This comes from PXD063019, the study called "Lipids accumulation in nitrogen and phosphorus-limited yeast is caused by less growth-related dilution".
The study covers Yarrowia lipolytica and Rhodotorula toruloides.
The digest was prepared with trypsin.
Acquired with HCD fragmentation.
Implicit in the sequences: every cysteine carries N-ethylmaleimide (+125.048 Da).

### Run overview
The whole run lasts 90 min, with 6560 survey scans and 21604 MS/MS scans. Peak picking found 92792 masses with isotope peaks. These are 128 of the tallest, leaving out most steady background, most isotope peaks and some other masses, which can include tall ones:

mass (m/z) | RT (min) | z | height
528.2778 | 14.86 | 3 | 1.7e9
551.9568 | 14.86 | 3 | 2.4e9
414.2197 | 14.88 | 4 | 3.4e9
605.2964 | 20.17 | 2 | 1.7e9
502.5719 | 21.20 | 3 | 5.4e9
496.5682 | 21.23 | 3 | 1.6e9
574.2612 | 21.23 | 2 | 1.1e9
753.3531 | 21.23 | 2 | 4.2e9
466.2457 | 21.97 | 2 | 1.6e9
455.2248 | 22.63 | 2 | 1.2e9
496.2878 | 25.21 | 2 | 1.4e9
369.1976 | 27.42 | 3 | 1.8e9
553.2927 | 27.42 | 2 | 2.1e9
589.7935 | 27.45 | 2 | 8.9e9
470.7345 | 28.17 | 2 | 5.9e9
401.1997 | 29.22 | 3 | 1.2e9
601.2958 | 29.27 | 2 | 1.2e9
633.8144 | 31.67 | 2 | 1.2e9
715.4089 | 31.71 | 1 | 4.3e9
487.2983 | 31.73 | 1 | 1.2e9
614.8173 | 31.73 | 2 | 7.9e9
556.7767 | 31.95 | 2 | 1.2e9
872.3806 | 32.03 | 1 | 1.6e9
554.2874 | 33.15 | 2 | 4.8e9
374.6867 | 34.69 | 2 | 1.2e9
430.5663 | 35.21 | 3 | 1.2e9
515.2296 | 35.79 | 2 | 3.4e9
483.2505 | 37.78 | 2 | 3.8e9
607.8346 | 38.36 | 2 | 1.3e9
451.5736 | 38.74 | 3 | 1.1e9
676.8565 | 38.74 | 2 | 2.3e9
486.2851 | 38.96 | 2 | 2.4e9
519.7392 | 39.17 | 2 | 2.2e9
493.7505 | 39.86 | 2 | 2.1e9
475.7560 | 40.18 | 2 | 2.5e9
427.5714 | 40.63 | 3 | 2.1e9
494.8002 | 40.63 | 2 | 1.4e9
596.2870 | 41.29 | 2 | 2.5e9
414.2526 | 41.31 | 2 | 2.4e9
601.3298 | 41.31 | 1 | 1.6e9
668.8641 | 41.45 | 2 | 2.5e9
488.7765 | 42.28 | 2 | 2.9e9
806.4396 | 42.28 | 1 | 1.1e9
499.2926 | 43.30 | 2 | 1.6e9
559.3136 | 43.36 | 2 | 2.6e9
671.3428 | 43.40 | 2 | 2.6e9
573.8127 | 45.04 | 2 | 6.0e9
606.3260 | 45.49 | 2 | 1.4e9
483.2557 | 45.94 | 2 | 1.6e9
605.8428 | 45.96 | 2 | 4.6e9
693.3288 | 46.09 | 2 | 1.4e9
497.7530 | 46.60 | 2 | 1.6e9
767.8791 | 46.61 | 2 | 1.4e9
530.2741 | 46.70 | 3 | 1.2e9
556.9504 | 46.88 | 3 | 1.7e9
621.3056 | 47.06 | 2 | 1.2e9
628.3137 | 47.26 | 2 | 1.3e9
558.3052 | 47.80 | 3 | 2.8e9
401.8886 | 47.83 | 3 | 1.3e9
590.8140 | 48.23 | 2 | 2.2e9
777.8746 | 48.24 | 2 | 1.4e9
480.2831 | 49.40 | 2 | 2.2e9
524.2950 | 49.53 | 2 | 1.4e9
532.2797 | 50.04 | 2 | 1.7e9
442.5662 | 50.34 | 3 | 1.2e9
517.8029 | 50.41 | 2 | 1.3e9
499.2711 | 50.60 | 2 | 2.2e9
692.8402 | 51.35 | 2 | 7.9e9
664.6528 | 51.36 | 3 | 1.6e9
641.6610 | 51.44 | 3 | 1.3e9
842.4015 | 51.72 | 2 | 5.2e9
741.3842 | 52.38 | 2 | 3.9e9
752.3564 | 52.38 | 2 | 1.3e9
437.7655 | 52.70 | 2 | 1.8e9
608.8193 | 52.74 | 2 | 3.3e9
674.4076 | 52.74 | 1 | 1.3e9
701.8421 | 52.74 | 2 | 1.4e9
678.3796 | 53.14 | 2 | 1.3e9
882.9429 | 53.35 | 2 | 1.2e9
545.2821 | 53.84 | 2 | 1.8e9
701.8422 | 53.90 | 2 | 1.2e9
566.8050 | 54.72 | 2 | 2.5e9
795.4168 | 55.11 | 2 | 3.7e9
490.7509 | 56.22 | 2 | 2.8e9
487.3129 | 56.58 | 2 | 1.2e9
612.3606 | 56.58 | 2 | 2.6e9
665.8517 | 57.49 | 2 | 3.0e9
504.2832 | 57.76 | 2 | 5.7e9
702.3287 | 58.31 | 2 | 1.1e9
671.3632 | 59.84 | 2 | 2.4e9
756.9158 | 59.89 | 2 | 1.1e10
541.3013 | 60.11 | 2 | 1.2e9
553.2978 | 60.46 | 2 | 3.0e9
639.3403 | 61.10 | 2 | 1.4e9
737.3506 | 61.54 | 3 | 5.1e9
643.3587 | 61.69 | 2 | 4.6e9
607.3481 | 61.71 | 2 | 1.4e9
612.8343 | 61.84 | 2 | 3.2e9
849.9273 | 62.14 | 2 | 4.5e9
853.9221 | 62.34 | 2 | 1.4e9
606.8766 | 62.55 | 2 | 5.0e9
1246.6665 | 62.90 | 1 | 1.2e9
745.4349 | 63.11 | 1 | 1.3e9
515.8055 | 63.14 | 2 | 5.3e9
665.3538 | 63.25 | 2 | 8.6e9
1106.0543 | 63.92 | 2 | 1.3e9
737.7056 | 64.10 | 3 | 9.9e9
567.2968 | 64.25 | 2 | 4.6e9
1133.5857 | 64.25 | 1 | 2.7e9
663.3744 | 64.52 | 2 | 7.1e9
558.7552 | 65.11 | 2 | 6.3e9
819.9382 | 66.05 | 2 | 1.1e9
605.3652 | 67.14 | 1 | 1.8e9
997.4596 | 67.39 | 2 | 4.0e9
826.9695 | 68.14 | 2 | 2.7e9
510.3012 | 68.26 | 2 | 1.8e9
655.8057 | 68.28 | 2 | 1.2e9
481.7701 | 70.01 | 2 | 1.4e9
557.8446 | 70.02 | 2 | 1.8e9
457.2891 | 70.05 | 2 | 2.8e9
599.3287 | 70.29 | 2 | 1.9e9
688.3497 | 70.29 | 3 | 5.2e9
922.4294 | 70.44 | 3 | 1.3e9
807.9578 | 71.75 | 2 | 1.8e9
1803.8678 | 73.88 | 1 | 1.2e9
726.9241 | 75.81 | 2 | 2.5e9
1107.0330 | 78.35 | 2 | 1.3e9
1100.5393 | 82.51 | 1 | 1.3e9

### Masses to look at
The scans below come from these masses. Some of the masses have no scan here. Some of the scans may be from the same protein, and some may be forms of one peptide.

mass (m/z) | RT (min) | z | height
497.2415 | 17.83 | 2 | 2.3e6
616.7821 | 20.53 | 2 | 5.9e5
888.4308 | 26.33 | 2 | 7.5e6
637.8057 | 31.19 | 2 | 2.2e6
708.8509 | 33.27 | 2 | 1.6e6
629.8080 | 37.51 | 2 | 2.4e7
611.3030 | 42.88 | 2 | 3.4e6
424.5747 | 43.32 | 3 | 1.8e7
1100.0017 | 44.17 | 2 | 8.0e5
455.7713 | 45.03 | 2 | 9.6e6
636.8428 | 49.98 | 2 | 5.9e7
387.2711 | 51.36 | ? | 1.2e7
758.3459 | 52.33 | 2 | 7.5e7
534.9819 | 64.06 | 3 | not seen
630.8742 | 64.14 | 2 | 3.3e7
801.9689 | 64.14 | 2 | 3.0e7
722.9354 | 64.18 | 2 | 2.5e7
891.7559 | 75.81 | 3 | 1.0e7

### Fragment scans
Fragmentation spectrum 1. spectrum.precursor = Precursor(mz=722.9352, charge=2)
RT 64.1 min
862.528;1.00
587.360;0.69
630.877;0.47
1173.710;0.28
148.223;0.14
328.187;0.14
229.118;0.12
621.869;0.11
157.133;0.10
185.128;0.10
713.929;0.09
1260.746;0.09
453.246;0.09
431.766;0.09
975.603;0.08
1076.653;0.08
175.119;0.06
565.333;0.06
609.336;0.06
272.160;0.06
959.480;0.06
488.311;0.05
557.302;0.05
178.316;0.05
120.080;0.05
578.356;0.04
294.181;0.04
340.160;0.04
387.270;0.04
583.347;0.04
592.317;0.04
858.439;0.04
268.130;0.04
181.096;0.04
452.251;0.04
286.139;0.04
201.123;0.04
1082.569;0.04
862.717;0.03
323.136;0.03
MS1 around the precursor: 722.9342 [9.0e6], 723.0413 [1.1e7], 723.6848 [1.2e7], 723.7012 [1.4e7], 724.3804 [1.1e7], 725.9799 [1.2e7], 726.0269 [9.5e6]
Fragment assignments:
175.119,y1 +R
387.270,y3 +LV
862.528,y7
431.766,y7++
975.603,y8 +L
488.311,y8++
1076.653,y9 +T
1173.710,y10 +P
587.360,y10++
1260.746,y11 +S
630.877,y11++
185.128,b2 +AL
272.160,b3 +S
583.347,b6 +PTL
578.356,y10-H2O++
621.869,y11-H2O++
452.251,b5-H2O
565.333,b6-H2O
157.133,a2
713.929,prec-H2O++
201.123,internal LS
268.130,internal SPT-H2O
286.139,internal SPT
Suggested sequence: ALSPTLPQHLLVR
Assignment confidence: almost certain
Protein: Co-chaperone (AAT19DRAFT_13971, A0A2T0AAC5)

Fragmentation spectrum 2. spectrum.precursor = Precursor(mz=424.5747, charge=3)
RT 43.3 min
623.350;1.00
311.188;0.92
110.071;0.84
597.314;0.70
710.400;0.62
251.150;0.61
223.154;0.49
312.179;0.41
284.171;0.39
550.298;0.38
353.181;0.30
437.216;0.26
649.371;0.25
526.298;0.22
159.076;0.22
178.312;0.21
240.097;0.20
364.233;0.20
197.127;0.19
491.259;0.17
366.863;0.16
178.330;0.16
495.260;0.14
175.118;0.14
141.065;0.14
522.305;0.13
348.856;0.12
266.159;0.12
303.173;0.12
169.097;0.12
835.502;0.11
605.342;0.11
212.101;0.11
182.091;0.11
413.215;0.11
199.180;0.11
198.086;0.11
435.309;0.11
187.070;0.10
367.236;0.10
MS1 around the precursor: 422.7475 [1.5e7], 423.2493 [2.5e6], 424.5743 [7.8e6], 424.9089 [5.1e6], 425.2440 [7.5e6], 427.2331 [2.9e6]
Fragment assignments:
284.171,y2 +HK
413.215,y3 +E
526.298,y4 +L
623.350,y5 +P
312.179,y5++
835.502,y7 +LV
187.070,b2 +GE
437.216,b4 +LH
550.298,b5 +L
649.371,b6 +V
266.159,y2-H2O
605.342,y5-H2O
303.173,y5-H2O++
159.076,a2
522.305,a5
197.127,internal VP
223.154,internal LH-CO
251.150,internal LH
364.233,internal LHL
110.071,imm H
Suggested sequence: GELHLVPLEHK
Assignment confidence: almost certain
Protein: SGT1 protein-domain containing protein (FGENESH: predicted gene_5.151, A0A0K3CDW5)

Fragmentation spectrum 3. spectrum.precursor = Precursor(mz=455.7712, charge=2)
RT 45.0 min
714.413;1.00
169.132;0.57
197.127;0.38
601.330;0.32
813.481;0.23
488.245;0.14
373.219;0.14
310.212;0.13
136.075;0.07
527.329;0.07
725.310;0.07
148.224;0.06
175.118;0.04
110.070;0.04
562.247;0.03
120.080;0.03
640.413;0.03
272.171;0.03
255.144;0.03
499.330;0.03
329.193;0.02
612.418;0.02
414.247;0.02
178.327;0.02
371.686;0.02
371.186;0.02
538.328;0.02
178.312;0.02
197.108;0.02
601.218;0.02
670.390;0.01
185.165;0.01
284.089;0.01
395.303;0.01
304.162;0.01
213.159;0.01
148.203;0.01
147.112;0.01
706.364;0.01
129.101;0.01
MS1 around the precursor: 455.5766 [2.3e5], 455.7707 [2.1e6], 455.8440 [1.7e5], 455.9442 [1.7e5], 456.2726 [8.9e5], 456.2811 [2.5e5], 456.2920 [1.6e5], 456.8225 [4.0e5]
Fragment assignments:
175.118,y1 +R
272.171,y2 +P
373.219,y3 +T
488.245,y4 +D
601.330,y5 +L
714.413,y6 +L
813.481,y7 +V
197.127,b2 +PV
310.212,b3 +L
538.328,b5 +LD
255.144,y2-NH3
169.132,a2
185.165,internal VL-CO
213.159,internal VL
Suggested sequence: PVLLDTPR
Assignment confidence: almost certain
Protein: E3 ubiquitin-protein ligase listerin (FGENESH: predicted gene_7.520, A0A0K3CF04)

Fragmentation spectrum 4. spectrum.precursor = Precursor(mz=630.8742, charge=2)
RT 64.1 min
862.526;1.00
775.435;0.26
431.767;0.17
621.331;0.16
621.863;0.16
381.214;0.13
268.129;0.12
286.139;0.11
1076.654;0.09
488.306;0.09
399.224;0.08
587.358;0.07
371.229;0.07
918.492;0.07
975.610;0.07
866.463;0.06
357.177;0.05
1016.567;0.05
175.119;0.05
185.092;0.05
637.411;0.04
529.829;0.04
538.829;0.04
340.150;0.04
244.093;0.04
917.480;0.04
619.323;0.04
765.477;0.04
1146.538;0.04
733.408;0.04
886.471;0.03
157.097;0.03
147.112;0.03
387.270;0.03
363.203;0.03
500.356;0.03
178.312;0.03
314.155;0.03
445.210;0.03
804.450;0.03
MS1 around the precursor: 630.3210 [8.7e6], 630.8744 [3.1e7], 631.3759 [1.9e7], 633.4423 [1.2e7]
Against scan 1, the neutral mass is about 184.12 Da lighter. The two peak together, so the shorter may have broken off the longer in the ion source. Shared peaks include that scan's y1, y3, y7, y7++, y8, y8++, y9 and y10++. Shifted by that mass, divided by the ion's charge: scan 1's b6 to 399.224 (b4 here), y11++ to 538.829 (y9++ here).
Fragment assignments:
175.119,y1 +R
387.270,y3 +LV
500.356,y4 +L
637.411,y5 +H
765.477,y6 +Q
862.526,y7 +P
431.767,y7++
975.610,y8 +L
488.306,y8++
1076.654,y9 +T
538.829,y9++
587.358,y10++ +P
185.092,b2 +SP
286.139,b3 +T
399.224,b4 +L
529.829,y9-H2O++
268.129,b3-H2O
381.214,b4-H2O
157.097,a2
371.229,a4
621.863,prec-H2O++
Suggested sequence: SPTLPQHLLVR
Assignment confidence: almost certain
Protein: Co-chaperone (AAT19DRAFT_13971, A0A2T0AAC5)

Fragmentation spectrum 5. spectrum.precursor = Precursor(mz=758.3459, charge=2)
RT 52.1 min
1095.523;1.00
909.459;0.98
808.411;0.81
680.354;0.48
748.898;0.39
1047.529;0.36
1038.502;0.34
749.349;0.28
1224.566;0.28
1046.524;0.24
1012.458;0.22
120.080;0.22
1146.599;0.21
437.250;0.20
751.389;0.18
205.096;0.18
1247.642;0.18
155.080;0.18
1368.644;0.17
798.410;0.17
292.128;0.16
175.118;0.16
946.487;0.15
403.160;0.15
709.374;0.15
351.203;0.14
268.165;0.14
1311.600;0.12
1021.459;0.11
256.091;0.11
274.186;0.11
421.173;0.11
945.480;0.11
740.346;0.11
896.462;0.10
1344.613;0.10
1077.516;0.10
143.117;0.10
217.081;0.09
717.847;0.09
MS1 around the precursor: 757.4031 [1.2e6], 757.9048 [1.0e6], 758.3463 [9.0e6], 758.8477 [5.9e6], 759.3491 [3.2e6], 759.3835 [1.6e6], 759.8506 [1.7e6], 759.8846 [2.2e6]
Fragment assignments:
175.118,y1 +R
274.186,y2 +V
437.250,y3 +Y
680.354,y5 +GW
751.389,y6 +A
808.411,y7 +G
909.459,y8 +T
1038.502,y9 +E
1095.523,y10 +G
1224.566,y11 +E
1311.600,y12 +S
205.096,b2 +FG
292.128,b3 +S
421.173,b4 +E
1077.516,y10-H2O
403.160,b4-H2O
749.349,prec-H2O++
217.081,internal SE
120.080,imm F
Suggested sequence: FGSEGETGAGWYVR
Assignment confidence: almost certain
Protein: BY PROTMAP: gi|472588334|gb|EMS25806.1| lupus La protein [Rhodosporidium toruloides NP11] gi|647396121|emb|CDR38144.1| RHTO0S03e04522g1_1 [Rhodosporidium toruloides] (FGENESH: predicted gene_1.683, A0A0K3C894)

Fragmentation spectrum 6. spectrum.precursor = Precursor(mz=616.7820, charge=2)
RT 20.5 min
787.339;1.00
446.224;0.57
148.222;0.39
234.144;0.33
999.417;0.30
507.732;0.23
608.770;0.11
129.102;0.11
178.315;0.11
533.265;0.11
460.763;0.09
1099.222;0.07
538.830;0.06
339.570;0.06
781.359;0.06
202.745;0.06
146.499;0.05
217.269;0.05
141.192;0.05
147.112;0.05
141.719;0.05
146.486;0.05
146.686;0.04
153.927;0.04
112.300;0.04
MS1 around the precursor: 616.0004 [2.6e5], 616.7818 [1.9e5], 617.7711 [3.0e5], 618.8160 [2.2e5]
Fragment assignments:
147.112,y1 +K
234.144,y2 +S
446.224,y4 +PD
787.339,b6
999.417,b8 +PD
129.102,y1-H2O
Suggested sequence: RCLSSDPDSK
Assignment confidence: more likely than not
Protein: Co-chaperone (AAT19DRAFT_13971, A0A2T0AAC5), if the peptide is right

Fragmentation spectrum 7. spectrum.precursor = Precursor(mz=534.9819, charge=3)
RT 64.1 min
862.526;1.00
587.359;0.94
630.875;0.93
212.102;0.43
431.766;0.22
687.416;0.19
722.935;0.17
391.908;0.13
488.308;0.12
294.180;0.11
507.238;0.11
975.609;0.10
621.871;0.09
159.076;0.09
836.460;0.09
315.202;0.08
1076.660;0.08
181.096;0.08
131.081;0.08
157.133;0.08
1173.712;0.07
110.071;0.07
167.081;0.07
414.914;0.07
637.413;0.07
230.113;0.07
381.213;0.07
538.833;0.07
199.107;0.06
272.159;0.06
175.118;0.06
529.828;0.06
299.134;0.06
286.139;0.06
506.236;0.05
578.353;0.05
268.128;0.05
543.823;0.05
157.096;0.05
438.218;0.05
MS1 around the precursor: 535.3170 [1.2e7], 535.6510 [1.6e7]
Against scan 1, the neutral mass is about 158.07 Da heavier. The peaks in common include that scan's y7, y7++, y8, y8++, y9, y10, y10++ and y11++.
Fragment assignments:
175.118,y1 +R
637.413,y5
862.526,y7 +PQ
431.766,y7++
975.609,y8 +L
488.308,y8++
1076.660,y9 +T
538.833,y9++
1173.712,y10 +P
587.359,y10++
630.875,y11++ +S
687.416,y12++ +L
722.935,y13++ +A
159.076,b2 +AS
230.113,b3 +A
529.828,y9-H2O++
578.353,y10-H2O++
621.871,y11-H2O++
212.102,b3-H2O
131.081,a2
181.096,internal PT-H2O
199.107,internal PT
268.128,internal SPT-H2O
272.159,internal SAL
286.139,internal SPT
110.071,imm H
Suggested sequence: ASALSPTLPQHLLVR
Assignment confidence: almost certain
Protein: Co-chaperone (AAT19DRAFT_13971, A0A2T0AAC5)

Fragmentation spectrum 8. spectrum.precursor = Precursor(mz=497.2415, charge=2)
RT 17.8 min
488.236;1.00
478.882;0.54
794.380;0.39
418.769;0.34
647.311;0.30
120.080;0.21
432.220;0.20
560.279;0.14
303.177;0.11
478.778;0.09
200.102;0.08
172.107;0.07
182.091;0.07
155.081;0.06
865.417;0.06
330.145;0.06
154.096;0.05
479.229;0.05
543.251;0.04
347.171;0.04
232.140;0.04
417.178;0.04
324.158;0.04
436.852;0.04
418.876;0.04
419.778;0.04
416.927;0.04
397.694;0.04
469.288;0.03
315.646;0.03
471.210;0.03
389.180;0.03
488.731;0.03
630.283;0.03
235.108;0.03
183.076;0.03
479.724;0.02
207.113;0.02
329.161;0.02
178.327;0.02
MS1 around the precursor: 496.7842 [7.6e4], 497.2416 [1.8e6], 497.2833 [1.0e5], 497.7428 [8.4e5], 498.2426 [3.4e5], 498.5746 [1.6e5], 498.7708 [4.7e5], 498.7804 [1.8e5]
Fragment assignments:
232.140,y2 +GR
303.177,y3 +A
432.220,y4 +E
560.279,y5 +Q
647.311,y6 +S
324.158,y6++
794.380,y7 +F
397.694,y7++
865.417,y8 +A
200.102,b2 +QA
347.171,b3 +F
543.251,y5-NH3
630.283,y6-NH3
315.646,y6-NH3++
389.180,y7-NH3++
182.091,b2-H2O
183.076,b2-NH3
329.161,b3-H2O
330.145,b3-NH3
417.178,b4-NH3
172.107,a2
488.236,prec-H2O++
488.731,prec-NH3++
207.113,internal FS-CO
235.108,internal FS
120.080,imm F
Suggested sequence: QAFSQEAGR
Assignment confidence: almost certain
Protein: BY PROTMAP: gi|472588334|gb|EMS25806.1| lupus La protein [Rhodosporidium toruloides NP11] gi|647396121|emb|CDR38144.1| RHTO0S03e04522g1_1 [Rhodosporidium toruloides] (FGENESH: predicted gene_1.683, A0A0K3C894)

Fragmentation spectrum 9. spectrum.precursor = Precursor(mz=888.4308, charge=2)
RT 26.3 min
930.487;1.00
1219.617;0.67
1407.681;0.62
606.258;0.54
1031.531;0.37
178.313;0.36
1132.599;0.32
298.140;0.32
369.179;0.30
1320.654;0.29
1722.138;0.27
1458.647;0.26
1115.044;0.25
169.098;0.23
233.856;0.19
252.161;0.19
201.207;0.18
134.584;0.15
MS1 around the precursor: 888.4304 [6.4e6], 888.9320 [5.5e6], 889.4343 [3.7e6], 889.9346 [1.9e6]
Fragment assignments:
930.487,y8
1031.531,y9 +T
1219.617,y11 +ST
1320.654,y12 +T
1407.681,y13 +S
169.098,b2 +PA
298.140,b3 +E
369.179,b4 +A
Suggested sequence: PAEASTSTTPAQQYPAR
Assignment confidence: highly likely
Protein: BY PROTMAP: gi|472588334|gb|EMS25806.1| lupus La protein [Rhodosporidium toruloides NP11] gi|647396121|emb|CDR38144.1| RHTO0S03e04522g1_1 [Rhodosporidium toruloides] (FGENESH: predicted gene_1.683, A0A0K3C894)

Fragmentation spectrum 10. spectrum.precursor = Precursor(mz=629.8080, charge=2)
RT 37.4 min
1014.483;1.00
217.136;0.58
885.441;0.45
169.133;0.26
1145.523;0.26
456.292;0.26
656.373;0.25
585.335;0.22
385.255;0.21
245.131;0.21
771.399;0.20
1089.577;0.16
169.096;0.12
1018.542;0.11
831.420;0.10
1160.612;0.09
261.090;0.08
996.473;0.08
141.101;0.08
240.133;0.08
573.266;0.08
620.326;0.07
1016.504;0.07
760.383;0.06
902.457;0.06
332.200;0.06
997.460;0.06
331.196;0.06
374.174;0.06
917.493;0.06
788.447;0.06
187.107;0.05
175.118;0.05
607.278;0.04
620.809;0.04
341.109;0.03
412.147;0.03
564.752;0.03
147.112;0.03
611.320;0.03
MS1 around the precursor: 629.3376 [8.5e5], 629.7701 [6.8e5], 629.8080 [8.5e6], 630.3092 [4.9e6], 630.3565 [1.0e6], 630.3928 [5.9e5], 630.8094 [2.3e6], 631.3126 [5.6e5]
Fragment assignments:
175.118,y1 +R
385.255,y3 +PI
456.292,y4 +A
585.335,y5 +E
656.373,y6 +A
771.399,y7 +D
885.441,y8 +N
1014.483,y9 +E
1145.523,y10 +M
573.266,y10++
245.131,b2 +IM
374.174,b3 +E
996.473,y9-H2O
997.460,y9-NH3
564.752,y10-NH3++
217.136,a2
620.809,prec-H2O++
141.101,internal AP-CO
169.096,internal AP
261.090,internal ME
Suggested sequence: IMENDAEAPIR
Assignment confidence: almost certain
Protein: ATPase (AAT19DRAFT_16433, A0A2T0A3B3)

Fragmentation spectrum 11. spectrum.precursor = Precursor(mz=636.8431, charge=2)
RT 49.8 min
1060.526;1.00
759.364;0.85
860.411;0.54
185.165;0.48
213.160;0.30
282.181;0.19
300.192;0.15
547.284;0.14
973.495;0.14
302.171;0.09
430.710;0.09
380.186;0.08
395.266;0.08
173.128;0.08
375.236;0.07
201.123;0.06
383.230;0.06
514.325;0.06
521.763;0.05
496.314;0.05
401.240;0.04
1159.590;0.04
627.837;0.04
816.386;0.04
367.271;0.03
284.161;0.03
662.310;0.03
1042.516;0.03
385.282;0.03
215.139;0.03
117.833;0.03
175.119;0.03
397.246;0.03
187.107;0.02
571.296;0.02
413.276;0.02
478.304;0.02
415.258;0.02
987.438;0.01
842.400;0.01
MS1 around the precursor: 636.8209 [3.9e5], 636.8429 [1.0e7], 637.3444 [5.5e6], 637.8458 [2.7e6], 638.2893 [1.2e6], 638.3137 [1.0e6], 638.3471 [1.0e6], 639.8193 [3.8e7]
Fragment assignments:
175.119,y1 +R
375.236,y3 +SI
547.284,y5 +GD
662.310,y6 +D
759.364,y7 +P
380.186,y7++
860.411,y8 +T
430.710,y8++
973.495,y9 +I
1060.526,y10 +S
1159.590,y11 +V
213.160,b2 +IV
300.192,b3 +S
413.276,b4 +I
514.325,b5 +T
842.400,y8-H2O
1042.516,y10-H2O
521.763,y10-H2O++
571.296,y11-H2O++
282.181,b3-H2O
395.266,b4-H2O
496.314,b5-H2O
185.165,a2
385.282,a4
627.837,prec-H2O++
173.128,internal SI-CO
187.107,internal VS
201.123,internal SI
215.139,internal IT
284.161,internal SIT-H2O
302.171,internal SIT
401.240,internal VSIT
Suggested sequence: IVSITPDGDSIR
Assignment confidence: almost certain
Protein: Riboflavin synthase (AAT19DRAFT_12495, A0A2T0AGE6)

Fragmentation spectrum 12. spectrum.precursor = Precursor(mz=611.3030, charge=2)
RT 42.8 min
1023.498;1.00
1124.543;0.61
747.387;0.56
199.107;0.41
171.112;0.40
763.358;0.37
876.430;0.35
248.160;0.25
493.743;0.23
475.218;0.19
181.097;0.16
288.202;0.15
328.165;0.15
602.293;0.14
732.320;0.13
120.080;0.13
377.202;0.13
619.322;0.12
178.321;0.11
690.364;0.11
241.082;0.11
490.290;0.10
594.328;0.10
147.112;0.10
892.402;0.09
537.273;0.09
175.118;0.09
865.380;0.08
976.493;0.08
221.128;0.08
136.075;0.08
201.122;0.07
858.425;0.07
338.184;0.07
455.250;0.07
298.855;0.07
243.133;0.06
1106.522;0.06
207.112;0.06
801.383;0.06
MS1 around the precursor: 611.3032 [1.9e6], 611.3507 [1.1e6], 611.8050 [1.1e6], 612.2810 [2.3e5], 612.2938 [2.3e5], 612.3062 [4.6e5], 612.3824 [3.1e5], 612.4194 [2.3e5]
Fragment assignments:
147.112,y1 +K
248.160,y2 +T
377.202,y3 +E
490.290,y4 +L
619.322,y5 +E
690.364,y6 +A
747.387,y7 +G
876.430,y8 +E
1023.498,y9 +F
1124.543,y10 +T
199.107,b2 +PT
475.218,b4 +FE
732.320,b7 +GAE
858.425,y8-H2O
181.097,b2-H2O
328.165,b3-H2O
171.112,a2
602.293,prec-H2O++
243.133,internal EL
120.080,imm F
Suggested sequence: PTFEGAELETK
Assignment confidence: almost certain
Protein: BY PROTMAP: gi|472588334|gb|EMS25806.1| lupus La protein [Rhodosporidium toruloides NP11] gi|647396121|emb|CDR38144.1| RHTO0S03e04522g1_1 [Rhodosporidium toruloides] (FGENESH: predicted gene_1.683, A0A0K3C894)

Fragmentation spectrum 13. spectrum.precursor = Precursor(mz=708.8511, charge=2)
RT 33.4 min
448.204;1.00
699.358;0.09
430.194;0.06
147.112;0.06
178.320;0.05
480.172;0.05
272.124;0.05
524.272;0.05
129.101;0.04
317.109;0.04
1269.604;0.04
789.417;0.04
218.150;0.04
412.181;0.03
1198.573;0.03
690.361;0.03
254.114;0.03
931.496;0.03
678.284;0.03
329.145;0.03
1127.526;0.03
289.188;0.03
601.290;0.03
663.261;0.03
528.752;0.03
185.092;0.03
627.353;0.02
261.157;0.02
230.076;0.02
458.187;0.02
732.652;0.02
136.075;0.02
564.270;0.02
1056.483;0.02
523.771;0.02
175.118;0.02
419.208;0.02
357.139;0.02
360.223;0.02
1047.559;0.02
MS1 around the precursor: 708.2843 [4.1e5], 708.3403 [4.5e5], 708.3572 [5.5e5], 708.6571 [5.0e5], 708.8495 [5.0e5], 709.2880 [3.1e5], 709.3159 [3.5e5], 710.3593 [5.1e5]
Fragment assignments: -
Suggested sequence: unidentified

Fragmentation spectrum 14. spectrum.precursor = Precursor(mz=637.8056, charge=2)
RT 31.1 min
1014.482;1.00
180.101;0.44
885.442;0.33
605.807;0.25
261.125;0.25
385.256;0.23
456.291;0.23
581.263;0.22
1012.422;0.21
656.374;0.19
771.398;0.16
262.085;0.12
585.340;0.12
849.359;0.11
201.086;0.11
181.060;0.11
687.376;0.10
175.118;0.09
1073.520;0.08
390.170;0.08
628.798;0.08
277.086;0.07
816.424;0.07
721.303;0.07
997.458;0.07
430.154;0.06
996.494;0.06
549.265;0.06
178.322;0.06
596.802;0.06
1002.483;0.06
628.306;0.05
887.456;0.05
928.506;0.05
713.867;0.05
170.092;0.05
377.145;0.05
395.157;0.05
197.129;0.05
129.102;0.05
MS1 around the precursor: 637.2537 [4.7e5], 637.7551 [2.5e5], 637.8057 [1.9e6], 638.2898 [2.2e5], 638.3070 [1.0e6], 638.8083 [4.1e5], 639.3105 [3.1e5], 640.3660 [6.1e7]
Relative to scan 10, the neutral mass is about 16.00 Da heavier. The peaks in common include scan 10's y1, y3, y4, y5, y6, y7, y8 and y9. Shifted by that mass, divided by the ion's charge: scan 10's b2 to 261.125, b3 to 390.170, y10++ to 581.263.
Fragment assignments:
175.118,y1 +R
385.256,y3 +PI
456.291,y4 +A
585.340,y5 +E
656.374,y6 +A
771.398,y7 +D
885.442,y8 +N
1014.482,y9 +E
581.263,y10++ +M(ox)
261.125,b2 +IM(ox)
390.170,b3 +E
997.458,y9-NH3
549.265,y10-CH4SO++
197.129,b2-CH4SO
605.807,prec-CH4SO++
628.798,prec-H2O++
201.086,internal AE
277.086,internal M(ox)E
430.154,internal ENDA
Suggested sequence: IM(ox)ENDAEAPIR
Assignment confidence: almost certain
Protein: ATPase (AAT19DRAFT_16433, A0A2T0A3B3)

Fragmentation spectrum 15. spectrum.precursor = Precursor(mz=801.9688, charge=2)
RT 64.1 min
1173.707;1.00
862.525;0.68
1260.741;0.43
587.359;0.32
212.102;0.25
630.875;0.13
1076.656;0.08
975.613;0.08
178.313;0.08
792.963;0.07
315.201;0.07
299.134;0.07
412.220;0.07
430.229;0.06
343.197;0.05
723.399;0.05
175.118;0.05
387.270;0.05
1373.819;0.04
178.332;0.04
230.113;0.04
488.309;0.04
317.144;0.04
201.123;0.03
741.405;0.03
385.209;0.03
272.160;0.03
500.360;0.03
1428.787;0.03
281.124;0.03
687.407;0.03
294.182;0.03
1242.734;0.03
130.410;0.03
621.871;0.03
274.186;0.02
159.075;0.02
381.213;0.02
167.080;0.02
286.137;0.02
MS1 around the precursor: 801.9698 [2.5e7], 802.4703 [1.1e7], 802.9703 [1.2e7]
The same neutral mass as scan 7, at another charge and at about the same time. The peaks in common include that scan's y7, y8, y8++, y9, y10, y10++, y11++ and y12++.
Fragment assignments:
175.118,y1 +R
274.186,y2 +V
387.270,y3 +L
500.360,y4 +L
862.525,y7 +PQH
975.613,y8 +L
488.309,y8++
1076.656,y9 +T
1173.707,y10 +P
587.359,y10++
1260.741,y11 +S
630.875,y11++
1373.819,y12 +L
687.407,y12++
159.075,b2 +AS
230.113,b3 +A
343.197,b4 +L
430.229,b5 +S
741.405,b8 +PTL
1242.734,y11-H2O
621.871,y11-H2O++
212.102,b3-H2O
412.220,b5-H2O
723.399,b8-H2O
315.201,a4
792.963,prec-H2O++
201.123,internal LS
272.160,internal SAL
286.137,internal SPT
Suggested sequence: ASALSPTLPQHLLVR
Assignment confidence: almost certain
Protein: Co-chaperone (AAT19DRAFT_13971, A0A2T0AAC5)

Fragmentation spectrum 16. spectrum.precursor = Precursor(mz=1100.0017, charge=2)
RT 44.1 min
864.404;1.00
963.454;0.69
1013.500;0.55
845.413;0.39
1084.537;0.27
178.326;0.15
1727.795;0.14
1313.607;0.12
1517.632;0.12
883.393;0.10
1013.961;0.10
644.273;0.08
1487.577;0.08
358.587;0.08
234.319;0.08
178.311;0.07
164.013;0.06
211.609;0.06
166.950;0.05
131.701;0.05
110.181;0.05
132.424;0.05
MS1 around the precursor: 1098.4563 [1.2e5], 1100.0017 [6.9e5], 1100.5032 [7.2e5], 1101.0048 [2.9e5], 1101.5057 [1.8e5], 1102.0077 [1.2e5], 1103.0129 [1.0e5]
Fragment assignments:
845.413,y9
1013.500,y11 +PA
1084.537,y12 +A
1313.607,y14 +ND
1727.795,y18
864.404,y18++
963.454,y20++ +PT
644.273,internal PLGM(ox)ND
Suggested sequence: DGTPTPLGM(ox)NDAPAPASEAGSAR
Assignment confidence: highly likely
Protein: ATPase (AAT19DRAFT_16433, A0A2T0A3B3)

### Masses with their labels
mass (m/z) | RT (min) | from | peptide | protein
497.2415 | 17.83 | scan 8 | QAFSQEAGR | BY PROTMAP: gi|472588334|gb|EMS25806.1| lupus La protein [Rhodosporidium toruloides NP11] gi|647396121|emb|CDR38144.1| RHTO0S03e04522g1_1 [Rhodosporidium toruloides] (A0A0K3C894)
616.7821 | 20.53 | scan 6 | RCLSSDPDSK (uncertain) | Co-chaperone (A0A2T0AAC5), if the peptide is right
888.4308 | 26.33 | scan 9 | PAEASTSTTPAQQYPAR | BY PROTMAP: gi|472588334|gb|EMS25806.1| lupus La protein [Rhodosporidium toruloides NP11] gi|647396121|emb|CDR38144.1| RHTO0S03e04522g1_1 [Rhodosporidium toruloides] (A0A0K3C894)
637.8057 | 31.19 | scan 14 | IM(ox)ENDAEAPIR | ATPase (A0A2T0A3B3)
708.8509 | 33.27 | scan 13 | no label | -
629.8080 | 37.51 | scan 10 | IMENDAEAPIR | ATPase (A0A2T0A3B3)
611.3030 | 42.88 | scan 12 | PTFEGAELETK | BY PROTMAP: gi|472588334|gb|EMS25806.1| lupus La protein [Rhodosporidium toruloides NP11] gi|647396121|emb|CDR38144.1| RHTO0S03e04522g1_1 [Rhodosporidium toruloides] (A0A0K3C894)
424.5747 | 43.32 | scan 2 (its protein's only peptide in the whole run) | GELHLVPLEHK | SGT1 protein-domain containing protein (A0A0K3CDW5) (rests on one peptide)
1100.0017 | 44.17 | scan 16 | DGTPTPLGM(ox)NDAPAPASEAGSAR | ATPase (A0A2T0A3B3)
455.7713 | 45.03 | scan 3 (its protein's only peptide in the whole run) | PVLLDTPR | E3 ubiquitin-protein ligase listerin (A0A0K3CF04) (rests on one peptide)
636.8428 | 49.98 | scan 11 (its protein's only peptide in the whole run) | IVSITPDGDSIR | Riboflavin synthase (A0A2T0AGE6) (rests on one peptide)
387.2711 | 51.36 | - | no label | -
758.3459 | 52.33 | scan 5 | FGSEGETGAGWYVR | BY PROTMAP: gi|472588334|gb|EMS25806.1| lupus La protein [Rhodosporidium toruloides NP11] gi|647396121|emb|CDR38144.1| RHTO0S03e04522g1_1 [Rhodosporidium toruloides] (A0A0K3C894)
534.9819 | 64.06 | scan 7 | ASALSPTLPQHLLVR | Co-chaperone (A0A2T0AAC5)
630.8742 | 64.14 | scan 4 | SPTLPQHLLVR | Co-chaperone (A0A2T0AAC5)
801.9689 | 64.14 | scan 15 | ASALSPTLPQHLLVR | Co-chaperone (A0A2T0AAC5)
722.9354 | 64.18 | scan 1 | ALSPTLPQHLLVR | Co-chaperone (A0A2T0AAC5)
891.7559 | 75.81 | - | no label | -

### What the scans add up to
- Scans 1, 4, 7 and 15: 3 peptides of Co-chaperone (AAT19DRAFT_13971, A0A2T0AAC5). These scans cover residues 211-225 of its 574 residues. Scan 6 may belong here too.
- Scans 5, 8, 9 and 12: 4 peptides of BY PROTMAP: gi|472588334|gb|EMS25806.1| lupus La protein [Rhodosporidium toruloides NP11] gi|647396121|emb|CDR38144.1| RHTO0S03e04522g1_1 [Rhodosporidium toruloides] (FGENESH: predicted gene_1.683, A0A0K3C894). These scans cover residues 117-130, 239-249, 457-473 and 526-534 of its 565 residues.
- Scans 10, 14 and 16: 2 peptides of ATPase (AAT19DRAFT_16433, A0A2T0A3B3). These scans cover residues 1147-1157 and 1450-1472 of its 1565 residues.